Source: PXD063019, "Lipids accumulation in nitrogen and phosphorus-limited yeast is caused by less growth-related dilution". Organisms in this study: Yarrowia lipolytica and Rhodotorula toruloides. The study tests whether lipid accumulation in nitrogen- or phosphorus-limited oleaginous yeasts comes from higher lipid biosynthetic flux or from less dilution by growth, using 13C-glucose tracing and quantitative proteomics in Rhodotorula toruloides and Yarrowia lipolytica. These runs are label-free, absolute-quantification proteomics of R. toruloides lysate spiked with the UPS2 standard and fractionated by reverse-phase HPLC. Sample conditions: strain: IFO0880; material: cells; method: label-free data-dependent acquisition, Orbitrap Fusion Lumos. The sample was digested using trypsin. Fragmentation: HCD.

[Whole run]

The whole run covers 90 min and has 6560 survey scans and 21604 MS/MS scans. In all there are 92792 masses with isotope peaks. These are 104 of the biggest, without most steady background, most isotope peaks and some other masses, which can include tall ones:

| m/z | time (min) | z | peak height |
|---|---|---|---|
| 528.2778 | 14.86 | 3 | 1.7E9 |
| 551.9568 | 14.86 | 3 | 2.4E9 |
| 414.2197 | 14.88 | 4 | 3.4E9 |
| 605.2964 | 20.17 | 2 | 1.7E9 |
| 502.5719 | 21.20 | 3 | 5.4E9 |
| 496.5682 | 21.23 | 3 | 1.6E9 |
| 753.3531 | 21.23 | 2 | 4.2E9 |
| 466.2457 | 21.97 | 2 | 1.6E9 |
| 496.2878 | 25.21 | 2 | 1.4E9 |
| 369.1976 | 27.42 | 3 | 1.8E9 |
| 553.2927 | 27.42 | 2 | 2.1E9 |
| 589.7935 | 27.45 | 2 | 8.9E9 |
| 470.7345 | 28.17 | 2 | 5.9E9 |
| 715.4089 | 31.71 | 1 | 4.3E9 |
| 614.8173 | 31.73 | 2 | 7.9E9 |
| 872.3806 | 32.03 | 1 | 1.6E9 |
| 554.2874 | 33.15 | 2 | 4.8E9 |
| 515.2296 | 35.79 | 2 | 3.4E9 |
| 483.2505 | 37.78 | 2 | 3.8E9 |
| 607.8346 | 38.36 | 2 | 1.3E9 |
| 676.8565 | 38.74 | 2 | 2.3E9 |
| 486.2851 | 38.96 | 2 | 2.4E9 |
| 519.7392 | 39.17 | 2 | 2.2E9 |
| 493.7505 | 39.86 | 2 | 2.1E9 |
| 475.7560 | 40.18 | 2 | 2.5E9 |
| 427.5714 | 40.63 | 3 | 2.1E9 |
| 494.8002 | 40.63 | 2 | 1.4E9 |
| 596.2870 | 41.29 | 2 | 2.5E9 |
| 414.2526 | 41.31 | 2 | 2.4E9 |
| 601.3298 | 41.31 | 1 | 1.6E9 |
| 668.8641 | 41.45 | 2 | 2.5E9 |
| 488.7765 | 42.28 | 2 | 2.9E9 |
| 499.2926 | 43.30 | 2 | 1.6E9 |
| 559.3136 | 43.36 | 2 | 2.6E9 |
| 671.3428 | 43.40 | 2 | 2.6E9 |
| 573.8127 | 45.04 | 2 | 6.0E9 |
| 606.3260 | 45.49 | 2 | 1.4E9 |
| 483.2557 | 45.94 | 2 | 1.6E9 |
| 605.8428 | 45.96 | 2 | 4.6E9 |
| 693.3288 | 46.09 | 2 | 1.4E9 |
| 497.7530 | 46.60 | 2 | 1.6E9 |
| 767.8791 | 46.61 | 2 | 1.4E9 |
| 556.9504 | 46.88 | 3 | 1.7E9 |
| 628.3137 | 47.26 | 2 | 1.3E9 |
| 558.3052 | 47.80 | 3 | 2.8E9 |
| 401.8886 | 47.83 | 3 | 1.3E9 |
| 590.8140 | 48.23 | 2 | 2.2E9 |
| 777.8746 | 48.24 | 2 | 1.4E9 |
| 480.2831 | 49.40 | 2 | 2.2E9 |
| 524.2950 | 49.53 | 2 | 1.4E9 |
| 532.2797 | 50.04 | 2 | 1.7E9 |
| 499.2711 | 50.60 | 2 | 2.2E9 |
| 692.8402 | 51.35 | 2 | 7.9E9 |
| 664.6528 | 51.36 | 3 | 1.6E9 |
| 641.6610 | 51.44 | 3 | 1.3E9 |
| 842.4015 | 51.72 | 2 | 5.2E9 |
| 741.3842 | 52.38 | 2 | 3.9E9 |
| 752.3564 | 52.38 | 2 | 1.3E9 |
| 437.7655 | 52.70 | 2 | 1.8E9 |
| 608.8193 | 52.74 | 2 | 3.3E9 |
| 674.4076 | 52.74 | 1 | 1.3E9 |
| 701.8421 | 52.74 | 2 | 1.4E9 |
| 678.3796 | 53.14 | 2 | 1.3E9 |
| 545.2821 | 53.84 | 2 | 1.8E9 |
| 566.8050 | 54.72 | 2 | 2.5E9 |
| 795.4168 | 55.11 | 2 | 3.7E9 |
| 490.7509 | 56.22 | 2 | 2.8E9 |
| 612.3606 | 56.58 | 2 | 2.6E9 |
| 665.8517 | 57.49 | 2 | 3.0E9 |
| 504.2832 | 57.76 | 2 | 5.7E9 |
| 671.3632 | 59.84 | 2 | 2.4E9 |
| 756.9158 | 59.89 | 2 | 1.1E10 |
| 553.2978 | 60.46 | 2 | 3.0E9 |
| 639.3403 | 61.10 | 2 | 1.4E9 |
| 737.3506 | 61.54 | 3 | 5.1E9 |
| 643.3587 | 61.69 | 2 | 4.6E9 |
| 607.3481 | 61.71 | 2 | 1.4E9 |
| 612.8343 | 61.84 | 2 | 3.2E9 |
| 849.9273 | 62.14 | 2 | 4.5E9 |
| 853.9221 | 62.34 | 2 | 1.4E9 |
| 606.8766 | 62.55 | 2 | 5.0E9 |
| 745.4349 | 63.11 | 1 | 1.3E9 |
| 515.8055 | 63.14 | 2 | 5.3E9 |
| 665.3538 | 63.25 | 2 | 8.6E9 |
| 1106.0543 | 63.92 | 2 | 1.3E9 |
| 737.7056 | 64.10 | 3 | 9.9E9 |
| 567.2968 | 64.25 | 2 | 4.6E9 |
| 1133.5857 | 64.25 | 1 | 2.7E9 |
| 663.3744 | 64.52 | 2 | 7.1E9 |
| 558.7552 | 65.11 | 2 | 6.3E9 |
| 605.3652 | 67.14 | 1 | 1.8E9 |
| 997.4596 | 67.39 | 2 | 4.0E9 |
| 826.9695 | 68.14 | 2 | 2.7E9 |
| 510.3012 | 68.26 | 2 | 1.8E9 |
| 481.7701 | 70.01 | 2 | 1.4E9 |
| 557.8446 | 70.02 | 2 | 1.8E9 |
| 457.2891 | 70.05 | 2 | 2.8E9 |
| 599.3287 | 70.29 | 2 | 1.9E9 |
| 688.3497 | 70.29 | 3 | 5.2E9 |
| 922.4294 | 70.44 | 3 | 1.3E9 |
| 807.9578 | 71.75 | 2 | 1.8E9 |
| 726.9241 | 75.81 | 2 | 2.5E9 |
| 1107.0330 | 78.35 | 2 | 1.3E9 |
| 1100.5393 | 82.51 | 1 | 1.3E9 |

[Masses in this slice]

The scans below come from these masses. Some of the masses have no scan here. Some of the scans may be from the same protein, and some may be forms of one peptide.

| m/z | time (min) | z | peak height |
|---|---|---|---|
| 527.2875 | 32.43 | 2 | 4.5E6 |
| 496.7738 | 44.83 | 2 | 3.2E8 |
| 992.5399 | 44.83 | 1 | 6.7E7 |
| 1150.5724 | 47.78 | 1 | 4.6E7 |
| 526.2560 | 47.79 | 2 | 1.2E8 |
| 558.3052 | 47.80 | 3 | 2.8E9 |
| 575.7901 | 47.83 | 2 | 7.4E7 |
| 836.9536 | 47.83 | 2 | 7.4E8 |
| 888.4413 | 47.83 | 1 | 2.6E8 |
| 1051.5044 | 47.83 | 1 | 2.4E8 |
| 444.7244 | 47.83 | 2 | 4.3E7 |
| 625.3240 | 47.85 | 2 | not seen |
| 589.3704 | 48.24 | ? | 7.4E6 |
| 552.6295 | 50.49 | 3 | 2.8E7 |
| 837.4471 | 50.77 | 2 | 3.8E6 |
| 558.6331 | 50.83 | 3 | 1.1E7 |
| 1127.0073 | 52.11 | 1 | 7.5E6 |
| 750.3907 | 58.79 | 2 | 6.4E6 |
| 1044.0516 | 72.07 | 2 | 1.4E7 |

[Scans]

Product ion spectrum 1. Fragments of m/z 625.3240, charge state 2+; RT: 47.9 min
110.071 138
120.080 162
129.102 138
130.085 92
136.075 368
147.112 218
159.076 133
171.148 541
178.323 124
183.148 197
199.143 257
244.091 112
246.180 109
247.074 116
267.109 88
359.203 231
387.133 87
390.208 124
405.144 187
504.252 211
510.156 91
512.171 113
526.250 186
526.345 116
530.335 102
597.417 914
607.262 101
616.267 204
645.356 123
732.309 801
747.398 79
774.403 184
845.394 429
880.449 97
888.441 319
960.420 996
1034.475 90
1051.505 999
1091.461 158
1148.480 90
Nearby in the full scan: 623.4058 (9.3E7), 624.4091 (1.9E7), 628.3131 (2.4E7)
First choice: VVYNEDNGIVK
Est. probability: 99%
Protein: RHTO0S09e01420g1_1 (RHTO0S_09e01420g, A0A061B336)
Peak labels: 129.102 y1-H2O, 130.085 y1-NH3, 136.075 imm(Y), 147.112 y1, 171.148 a2, 199.143 b2, 246.180 y2, 526.250 y9^2, 530.335 y5, 645.356 y6, 774.403 y7, 888.441 y8, 1034.475 y9-NH3, 1051.505 y9

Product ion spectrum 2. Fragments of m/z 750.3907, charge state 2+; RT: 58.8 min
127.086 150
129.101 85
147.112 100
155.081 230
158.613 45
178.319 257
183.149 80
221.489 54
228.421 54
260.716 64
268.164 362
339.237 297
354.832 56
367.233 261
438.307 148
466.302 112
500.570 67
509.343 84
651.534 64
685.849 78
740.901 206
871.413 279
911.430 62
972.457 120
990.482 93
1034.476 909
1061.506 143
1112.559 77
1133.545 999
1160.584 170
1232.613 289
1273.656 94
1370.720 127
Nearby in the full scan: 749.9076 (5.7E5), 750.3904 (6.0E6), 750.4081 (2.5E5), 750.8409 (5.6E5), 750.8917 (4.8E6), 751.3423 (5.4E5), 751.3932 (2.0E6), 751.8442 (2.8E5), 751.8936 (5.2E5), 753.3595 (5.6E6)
First choice: GPLVVYNEDN(-nh3)GIVK
Est. probability: 20%
Other candidates: GPLVVYN(-nh3)EDNGIVK, 20%
These differ only in where the modification sits.
Protein: RHTO0S09e01420g1_1 (RHTO0S_09e01420g, A0A061B336), if the peptide is right
Peak labels (top candidate): 127.086 a2, 129.101 y1-H2O, 147.112 y1, 155.081 b2, 268.164 b3, 339.237 a4, 367.233 b4, 438.307 a5, 466.302 b5, 871.413 y8, 1034.476 y9, 1133.545 y10, 1232.613 y11

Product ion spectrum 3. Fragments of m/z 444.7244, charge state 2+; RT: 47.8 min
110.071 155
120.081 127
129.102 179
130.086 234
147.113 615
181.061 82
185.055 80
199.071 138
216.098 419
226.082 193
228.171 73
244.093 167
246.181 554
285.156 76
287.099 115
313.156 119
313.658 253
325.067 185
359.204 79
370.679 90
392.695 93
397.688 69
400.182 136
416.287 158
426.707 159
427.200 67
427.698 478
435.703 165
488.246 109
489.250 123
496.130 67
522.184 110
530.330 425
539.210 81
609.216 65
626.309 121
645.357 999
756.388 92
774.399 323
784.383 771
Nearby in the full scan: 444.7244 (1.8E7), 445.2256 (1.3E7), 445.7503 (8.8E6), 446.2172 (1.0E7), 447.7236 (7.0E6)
Compared with scan 1, this peptide measures about 361.20 Da lighter. Shared peaks include scan 1's y1, y2, y5, y6 and y7.
First choice: NEDNGIVK
Est. probability: 99%
Protein: RHTO0S09e01420g1_1 (RHTO0S_09e01420g, A0A061B336)
Peak labels: 129.102 y1-H2O, 130.086 y1-NH3, 147.113 y1, 216.098 a2, 226.082 b2-H2O, 228.171 y2-H2O, 244.093 b2, 246.181 y2, 285.156 internal-NGI, 287.099 internal-DNG, 400.182 internal-DNGI, 416.287 y4, 530.330 y5, 645.357 y6, 756.388 y7-H2O, 774.399 y7

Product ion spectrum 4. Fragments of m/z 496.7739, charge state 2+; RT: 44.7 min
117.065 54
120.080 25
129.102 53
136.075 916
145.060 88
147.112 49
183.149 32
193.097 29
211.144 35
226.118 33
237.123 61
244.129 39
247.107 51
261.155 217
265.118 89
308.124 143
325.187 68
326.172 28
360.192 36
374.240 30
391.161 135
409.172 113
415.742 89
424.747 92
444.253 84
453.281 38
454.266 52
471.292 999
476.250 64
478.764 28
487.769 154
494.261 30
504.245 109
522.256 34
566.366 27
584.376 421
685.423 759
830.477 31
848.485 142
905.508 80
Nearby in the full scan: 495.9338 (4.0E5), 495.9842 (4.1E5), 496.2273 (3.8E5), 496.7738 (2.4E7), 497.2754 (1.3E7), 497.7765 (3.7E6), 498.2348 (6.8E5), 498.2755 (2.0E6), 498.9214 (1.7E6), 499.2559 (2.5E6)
First choice: SGYTLPINK
Est. probability: 99%
Protein: RHTO0S09e01420g1_1 (RHTO0S_09e01420g, A0A061B336)
Peak labels: 117.065 a2, 129.102 y1-H2O, 136.075 imm(Y), 145.060 b2, 147.112 y1, 183.149 internal-LP-CO, 211.144 internal-LP, 237.123 internal-YT-CO, 244.129 y2-NH3, 247.107 internal-YT-H2O, 261.155 y2, 265.118 internal-YT, 308.124 b3, 325.187 internal-PIN, 374.240 y3, 391.161 b4-H2O, 409.172 b4, 415.742 y7-H2O^2, 424.747 y7^2, 444.253 y8-H2O^2, 453.281 y4-H2O, 454.266 y4-NH3, 471.292 y4, 487.769 parent-H2O^2, 494.261 a5, 504.245 b5-H2O, 522.256 b5, 584.376 y5, 685.423 y6, 830.477 y7-H2O, 848.485 y7, 905.508 y8

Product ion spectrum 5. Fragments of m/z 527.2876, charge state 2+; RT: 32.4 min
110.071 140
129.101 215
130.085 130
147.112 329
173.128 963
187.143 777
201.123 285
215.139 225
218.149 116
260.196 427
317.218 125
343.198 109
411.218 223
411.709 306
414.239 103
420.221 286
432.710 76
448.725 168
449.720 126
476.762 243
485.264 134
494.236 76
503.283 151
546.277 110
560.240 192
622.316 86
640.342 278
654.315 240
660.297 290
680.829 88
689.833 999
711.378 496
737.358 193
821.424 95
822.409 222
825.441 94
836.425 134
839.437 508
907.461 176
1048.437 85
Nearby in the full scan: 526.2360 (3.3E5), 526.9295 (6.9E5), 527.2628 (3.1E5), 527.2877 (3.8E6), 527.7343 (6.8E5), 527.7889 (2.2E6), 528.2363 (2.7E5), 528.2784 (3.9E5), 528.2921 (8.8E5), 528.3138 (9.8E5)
First choice: TLQAHADVAK
Est. probability: 99%
Protein: RHTO0S09e01420g1_1 (RHTO0S_09e01420g, A0A061B336)
Peak labels: 110.071 imm(H), 129.101 y1-H2O, 130.085 y1-NH3, 147.112 y1, 187.143 a2, 201.123 y2-NH3, 215.139 b2, 218.149 y2, 317.218 y3, 343.198 b3, 411.218 y8-H2O^2, 411.709 y8-NH3^2, 414.239 b4, 420.221 y8^2, 476.762 y9^2, 503.283 y5, 640.342 y6, 711.378 y7, 737.358 b7, 821.424 y8-H2O, 822.409 y8-NH3, 836.425 b8, 839.437 y8, 907.461 b9

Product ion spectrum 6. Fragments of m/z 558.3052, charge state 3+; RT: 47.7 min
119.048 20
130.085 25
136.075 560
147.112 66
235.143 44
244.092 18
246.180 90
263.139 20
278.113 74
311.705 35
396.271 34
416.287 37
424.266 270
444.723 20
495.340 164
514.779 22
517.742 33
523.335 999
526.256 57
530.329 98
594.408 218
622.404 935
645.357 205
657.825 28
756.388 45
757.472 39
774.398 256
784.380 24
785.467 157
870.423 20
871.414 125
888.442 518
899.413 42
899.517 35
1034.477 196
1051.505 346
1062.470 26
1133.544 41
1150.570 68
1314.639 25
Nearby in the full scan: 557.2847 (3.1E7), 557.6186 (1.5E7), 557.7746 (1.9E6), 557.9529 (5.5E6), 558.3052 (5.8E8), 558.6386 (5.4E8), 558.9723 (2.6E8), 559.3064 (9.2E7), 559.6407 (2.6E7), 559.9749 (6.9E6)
Compared with scan 1, this peptide measures about 423.26 Da heavier. Shared peaks include scan 1's y1, y2, y5, y6, y7, y8, y9 and y9^2. Moved by the same mass: scan 1's b2 to 622.404 (b6 here).
First choice: RGPLVVYNEDNGIVK
Est. probability: 99%
Protein: RHTO0S09e01420g1_1 (RHTO0S_09e01420g, A0A061B336)
Peak labels: 130.085 y1-NH3, 136.075 imm(Y), 147.112 y1, 235.143 internal-VY-CO, 244.092 internal-NE, 246.180 y2, 263.139 internal-VY, 278.113 internal-YN, 311.705 b6^2, 396.271 a4, 416.287 y4, 424.266 b4, 444.723 y8^2, 495.340 a5, 514.779 b9^2, 517.742 y9-NH3^2, 523.335 b5, 526.256 y9^2, 530.329 y5, 594.408 a6, 622.404 b6, 645.357 y6, 657.825 b12^2, 756.388 y7-H2O, 757.472 a7, 774.398 y7, 785.467 b7, 870.423 y8-H2O, 871.414 y8-NH3, 888.442 y8, 899.517 b8, 1034.477 y9-NH3, 1051.505 y9, 1133.544 y10-NH3, 1150.570 y10, 1314.639 b12

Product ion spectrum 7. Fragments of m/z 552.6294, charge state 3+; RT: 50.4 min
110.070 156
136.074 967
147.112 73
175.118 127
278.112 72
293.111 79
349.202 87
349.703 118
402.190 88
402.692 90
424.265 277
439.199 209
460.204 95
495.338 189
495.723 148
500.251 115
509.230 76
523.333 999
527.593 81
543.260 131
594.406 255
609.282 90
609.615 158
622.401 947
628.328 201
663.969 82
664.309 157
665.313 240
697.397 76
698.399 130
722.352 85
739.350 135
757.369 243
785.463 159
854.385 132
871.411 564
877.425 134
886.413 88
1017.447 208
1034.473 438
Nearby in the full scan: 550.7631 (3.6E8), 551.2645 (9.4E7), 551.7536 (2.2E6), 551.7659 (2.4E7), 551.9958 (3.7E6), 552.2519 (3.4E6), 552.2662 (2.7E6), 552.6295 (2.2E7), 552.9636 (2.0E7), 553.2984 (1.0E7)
Against scan 6, the neutral mass is about 17.03 Da lighter. Recurring here: that scan's b4, b5, b6, b7 and y1. Shifted by that mass: that scan's y6 to 628.328, y7 to 757.369, y8 to 871.411, y9 to 1034.473.
First choice: RGPLVVYNEDN(-nh3)GIVK
Est. probability: 70%
Protein: RHTO0S09e01420g1_1 (RHTO0S_09e01420g, A0A061B336), if the peptide is right
Peak labels: 136.074 imm(Y), 147.112 y1, 278.112 internal-YN, 424.265 b4, 495.338 a5, 509.230 y9-NH3^2, 523.333 b5, 594.406 a6, 622.401 b6, 628.328 y6, 757.369 y7, 785.463 b7, 854.385 y8-NH3, 871.411 y8, 1017.447 y9-NH3, 1034.473 y9

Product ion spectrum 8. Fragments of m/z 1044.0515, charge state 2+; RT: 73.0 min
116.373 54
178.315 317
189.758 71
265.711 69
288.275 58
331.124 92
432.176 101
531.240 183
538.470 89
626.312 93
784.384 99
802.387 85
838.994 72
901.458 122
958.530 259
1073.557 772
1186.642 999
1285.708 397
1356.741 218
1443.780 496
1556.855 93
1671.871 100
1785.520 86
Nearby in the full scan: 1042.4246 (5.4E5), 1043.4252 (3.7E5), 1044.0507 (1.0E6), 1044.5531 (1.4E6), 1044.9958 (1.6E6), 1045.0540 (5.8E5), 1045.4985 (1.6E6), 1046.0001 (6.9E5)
First choice: VTNTDISAVIN(deam)SAEVQAVVR
Est. probability: 90%
Protein: RHTO0S09e01420g1_1 (RHTO0S_09e01420g, A0A061B336)
Peak labels: 331.124 internal-NTD, 531.240 b5, 626.312 b6-H2O, 784.384 b8-H2O, 802.387 b8, 901.458 b9, 958.530 y9, 1073.557 y10, 1186.642 y11, 1285.708 y12, 1356.741 y13, 1443.780 y14, 1556.855 y15, 1671.871 y16

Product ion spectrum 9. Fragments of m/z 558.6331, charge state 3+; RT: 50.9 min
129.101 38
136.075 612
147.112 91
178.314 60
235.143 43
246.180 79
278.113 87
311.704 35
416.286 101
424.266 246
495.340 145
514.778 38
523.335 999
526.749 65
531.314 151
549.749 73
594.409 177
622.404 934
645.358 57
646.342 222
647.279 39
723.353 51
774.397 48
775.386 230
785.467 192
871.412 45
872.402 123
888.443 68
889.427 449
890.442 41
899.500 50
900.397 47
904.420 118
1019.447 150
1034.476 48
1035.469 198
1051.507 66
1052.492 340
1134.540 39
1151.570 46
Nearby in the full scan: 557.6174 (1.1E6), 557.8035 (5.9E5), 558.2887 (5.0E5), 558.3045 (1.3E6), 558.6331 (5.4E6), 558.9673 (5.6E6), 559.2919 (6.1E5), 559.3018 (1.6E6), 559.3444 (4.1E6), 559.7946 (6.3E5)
Compared with scan 6, this peptide measures about 0.98 Da heavier. Recurring here: scan 6's b6, b6^2, b7, b8, b9^2, y1, y2 and y4. Shifted by that mass: scan 6's y5 to 531.314, y6 to 646.342, y7 to 775.386, y8 to 889.427, y9 to 1052.492.
First choice: RGPLVVYNEDN(deam)GIVK
Est. probability: 99%
Protein: RHTO0S09e01420g1_1 (RHTO0S_09e01420g, A0A061B336)
Peak labels: 129.101 y1-H2O, 136.075 imm(Y), 147.112 y1, 246.180 y2, 278.113 internal-YN, 311.704 b6^2, 416.286 y4, 424.266 b4, 495.340 a5, 514.778 b9^2, 523.335 b5, 526.749 y9^2, 531.314 y5, 594.409 a6, 622.404 b6, 646.342 y6, 775.386 y7, 785.467 b7, 871.412 y8-H2O, 872.402 y8-NH3, 889.427 y8, 899.500 b8, 1034.476 y9-H2O, 1035.469 y9-NH3, 1052.492 y9, 1134.540 y10-NH3, 1151.570 y10

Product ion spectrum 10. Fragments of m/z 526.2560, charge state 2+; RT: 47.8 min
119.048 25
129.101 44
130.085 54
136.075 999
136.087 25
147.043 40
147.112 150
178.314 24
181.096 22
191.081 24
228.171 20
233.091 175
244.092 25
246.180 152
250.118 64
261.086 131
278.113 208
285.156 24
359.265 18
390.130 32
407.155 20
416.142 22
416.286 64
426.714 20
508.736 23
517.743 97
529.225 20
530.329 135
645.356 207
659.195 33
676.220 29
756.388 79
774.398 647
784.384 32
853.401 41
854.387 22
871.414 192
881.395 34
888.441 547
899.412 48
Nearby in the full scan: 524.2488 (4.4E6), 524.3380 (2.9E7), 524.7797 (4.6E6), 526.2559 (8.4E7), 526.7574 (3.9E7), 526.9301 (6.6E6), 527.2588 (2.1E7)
Against scan 3, the neutral mass is about 163.06 Da heavier. The peaks in common include that scan's y1, y2, y4, y5, y6 and y7. Shifted by that mass: that scan's b2 to 407.155 (b3 here).
First choice: YNEDNGIVK
Est. probability: 99%
Protein: RHTO0S09e01420g1_1 (RHTO0S_09e01420g, A0A061B336)
Peak labels: 129.101 y1-H2O, 130.085 y1-NH3, 136.075 imm(Y), 147.112 y1, 228.171 y2-H2O, 244.092 internal-NE, 246.180 y2, 250.118 a2, 261.086 b2-NH3, 278.113 b2, 285.156 internal-NGI, 359.265 y3, 390.130 b3-NH3, 407.155 b3, 416.142 internal-EDNG, 416.286 y4, 517.743 parent-NH3^2, 530.329 y5, 645.356 y6, 676.220 b6-NH3, 756.388 y7-H2O, 774.398 y7, 871.414 y8-NH3, 888.441 y8

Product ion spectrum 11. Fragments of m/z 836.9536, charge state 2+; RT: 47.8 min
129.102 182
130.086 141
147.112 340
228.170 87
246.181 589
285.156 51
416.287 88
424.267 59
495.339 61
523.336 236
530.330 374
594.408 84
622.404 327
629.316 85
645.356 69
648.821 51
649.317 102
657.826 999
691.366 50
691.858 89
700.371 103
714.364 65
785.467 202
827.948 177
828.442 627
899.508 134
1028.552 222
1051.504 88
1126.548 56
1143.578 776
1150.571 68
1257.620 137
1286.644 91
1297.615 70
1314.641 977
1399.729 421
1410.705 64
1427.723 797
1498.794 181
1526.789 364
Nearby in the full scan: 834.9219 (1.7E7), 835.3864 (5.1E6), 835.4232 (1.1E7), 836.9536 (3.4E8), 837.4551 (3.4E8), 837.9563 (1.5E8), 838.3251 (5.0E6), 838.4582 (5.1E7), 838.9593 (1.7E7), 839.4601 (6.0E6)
The same neutral mass as scan 6, in a different charge state and at about the same time. The peaks in common include scan 6's b12^2, y1, y2, y4, y5, y6, y9 and y10.
First choice: RGPLVVYNEDNGIVK
Est. probability: 99%
Protein: RHTO0S09e01420g1_1 (RHTO0S_09e01420g, A0A061B336)
Peak labels: 129.102 y1-H2O, 130.086 y1-NH3, 147.112 y1, 228.170 y2-H2O, 246.181 y2, 285.156 internal-NGI, 416.287 y4, 424.267 b4, 495.339 a5, 523.336 b5, 530.330 y5, 594.408 a6, 622.404 b6, 629.316 b11^2, 645.356 y6, 648.821 b12-H2O^2, 649.317 b12-NH3^2, 657.826 b12^2, 714.364 b13^2, 785.467 b7, 827.948 parent-H2O^2, 828.442 parent-NH3^2, 899.508 b8, 1028.552 b9, 1051.504 y9, 1126.548 b10-NH3, 1143.578 b10, 1150.571 y10, 1257.620 b11, 1286.644 a12, 1297.615 b12-NH3, 1314.641 b12, 1399.729 a13, 1410.705 b13-NH3, 1427.723 b13, 1498.794 y14-H2O, 1526.789 b14

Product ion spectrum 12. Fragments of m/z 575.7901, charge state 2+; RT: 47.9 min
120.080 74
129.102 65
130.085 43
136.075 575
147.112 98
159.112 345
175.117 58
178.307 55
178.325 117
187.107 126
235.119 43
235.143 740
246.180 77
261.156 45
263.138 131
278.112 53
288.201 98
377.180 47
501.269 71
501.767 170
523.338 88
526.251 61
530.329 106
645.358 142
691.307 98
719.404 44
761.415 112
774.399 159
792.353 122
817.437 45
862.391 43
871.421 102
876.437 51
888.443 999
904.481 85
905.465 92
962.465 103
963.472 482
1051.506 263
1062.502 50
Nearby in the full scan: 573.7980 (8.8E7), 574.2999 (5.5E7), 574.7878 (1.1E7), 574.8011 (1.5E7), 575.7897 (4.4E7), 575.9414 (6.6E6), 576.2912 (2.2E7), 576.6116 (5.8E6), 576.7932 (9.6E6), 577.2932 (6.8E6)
Compared with scan 1, this peptide measures about 99.07 Da lighter. Recurring here: scan 1's y1, y2, y5, y6, y7, y8, y9 and y9^2.
First choice: VYNEDNGIVK
Est. probability: 99%
Protein: RHTO0S09e01420g1_1 (RHTO0S_09e01420g, A0A061B336)
Peak labels: 129.102 y1-H2O, 130.085 y1-NH3, 136.075 imm(Y), 147.112 y1, 235.143 a2, 246.180 y2, 263.138 b2, 278.112 internal-YN, 377.180 b3, 526.251 y9^2, 530.329 y5, 645.358 y6, 774.399 y7, 871.421 y8-NH3, 888.443 y8, 1051.506 y9

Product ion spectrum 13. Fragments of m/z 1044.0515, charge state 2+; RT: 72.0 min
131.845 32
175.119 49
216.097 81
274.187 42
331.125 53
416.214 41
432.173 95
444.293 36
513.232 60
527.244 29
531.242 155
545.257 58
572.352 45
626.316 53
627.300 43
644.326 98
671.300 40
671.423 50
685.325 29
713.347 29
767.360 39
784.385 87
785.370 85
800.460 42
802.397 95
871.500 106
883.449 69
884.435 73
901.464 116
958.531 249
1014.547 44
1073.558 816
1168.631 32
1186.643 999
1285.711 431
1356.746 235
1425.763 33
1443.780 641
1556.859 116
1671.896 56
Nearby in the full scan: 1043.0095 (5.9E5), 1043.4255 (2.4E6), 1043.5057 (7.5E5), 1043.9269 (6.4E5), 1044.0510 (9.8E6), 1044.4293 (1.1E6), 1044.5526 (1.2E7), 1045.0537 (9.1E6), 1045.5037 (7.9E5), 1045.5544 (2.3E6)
The same precursor as scan 8. Recurring here: that scan's y9, y10, y11, y12, y13, y14, y15 and y16.
First choice: VTNTDISAVIN(deam)SAEVQAVVR
Est. probability: 99%
Protein: RHTO0S09e01420g1_1 (RHTO0S_09e01420g, A0A061B336)
Peak labels: 175.119 y1, 216.097 internal-TN, 274.187 y2, 331.125 internal-NTD, 416.214 b4, 432.173 internal-TNTD, 444.293 y4, 513.232 b5-H2O, 531.242 b5, 572.352 y5, 626.316 b6-H2O, 627.300 b6-NH3, 644.326 b6, 671.423 y6, 713.347 b7-H2O, 784.385 b8-H2O, 785.370 b8-NH3, 800.460 y7, 802.397 b8, 871.500 y8, 883.449 b9-H2O, 884.435 b9-NH3, 901.464 b9, 958.531 y9, 1014.547 b10, 1073.558 y10, 1168.631 y11-H2O, 1186.643 y11, 1285.711 y12, 1356.746 y13, 1425.763 y14-H2O, 1443.780 y14, 1556.859 y15, 1671.896 y16

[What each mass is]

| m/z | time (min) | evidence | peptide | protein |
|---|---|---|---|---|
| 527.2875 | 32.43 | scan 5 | TLQAHADVAK | RHTO0S09e01420g1_1 (A0A061B336) |
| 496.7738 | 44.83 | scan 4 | SGYTLPINK | RHTO0S09e01420g1_1 (A0A061B336) |
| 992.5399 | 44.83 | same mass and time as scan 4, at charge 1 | SGYTLPINK | RHTO0S09e01420g1_1 (A0A061B336) |
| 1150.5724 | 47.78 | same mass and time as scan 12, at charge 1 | VYNEDNGIVK | RHTO0S09e01420g1_1 (A0A061B336) |
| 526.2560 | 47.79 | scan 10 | YNEDNGIVK | RHTO0S09e01420g1_1 (A0A061B336) |
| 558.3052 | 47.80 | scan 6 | RGPLVVYNEDNGIVK | RHTO0S09e01420g1_1 (A0A061B336) |
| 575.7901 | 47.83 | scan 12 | VYNEDNGIVK | RHTO0S09e01420g1_1 (A0A061B336) |
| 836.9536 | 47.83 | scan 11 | RGPLVVYNEDNGIVK | RHTO0S09e01420g1_1 (A0A061B336) |
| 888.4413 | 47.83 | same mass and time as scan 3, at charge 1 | NEDNGIVK | RHTO0S09e01420g1_1 (A0A061B336) |
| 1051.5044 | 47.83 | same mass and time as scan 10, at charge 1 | YNEDNGIVK | RHTO0S09e01420g1_1 (A0A061B336) |
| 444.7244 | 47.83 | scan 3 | NEDNGIVK | RHTO0S09e01420g1_1 (A0A061B336) |
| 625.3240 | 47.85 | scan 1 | VVYNEDNGIVK | RHTO0S09e01420g1_1 (A0A061B336) |
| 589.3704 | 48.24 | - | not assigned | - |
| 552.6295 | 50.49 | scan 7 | RGPLVVYNEDN(-nh3)GIVK (uncertain) | RHTO0S09e01420g1_1 (A0A061B336), if the peptide is right |
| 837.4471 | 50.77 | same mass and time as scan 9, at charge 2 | RGPLVVYNEDN(deam)GIVK | RHTO0S09e01420g1_1 (A0A061B336) |
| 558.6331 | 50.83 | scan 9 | RGPLVVYNEDN(deam)GIVK | RHTO0S09e01420g1_1 (A0A061B336) |
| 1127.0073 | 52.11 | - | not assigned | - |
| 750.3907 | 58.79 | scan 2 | GPLVVYNEDN(-nh3)GIVK (only a guess) | RHTO0S09e01420g1_1 (A0A061B336), if the peptide is right |
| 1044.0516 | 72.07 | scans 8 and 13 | VTNTDISAVIN(deam)SAEVQAVVR | RHTO0S09e01420g1_1 (A0A061B336) |

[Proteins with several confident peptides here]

- Scans 1, 3, 4, 5, 6, 8, 9, 10, 11, 12 and 13: 8 peptides of RHTO0S09e01420g1_1 (RHTO0S_09e01420g, A0A061B336). These scans cover residues 171-180, 203-217 and 273-301 of its 373 residues. Scans 2 and 7 may belong here too.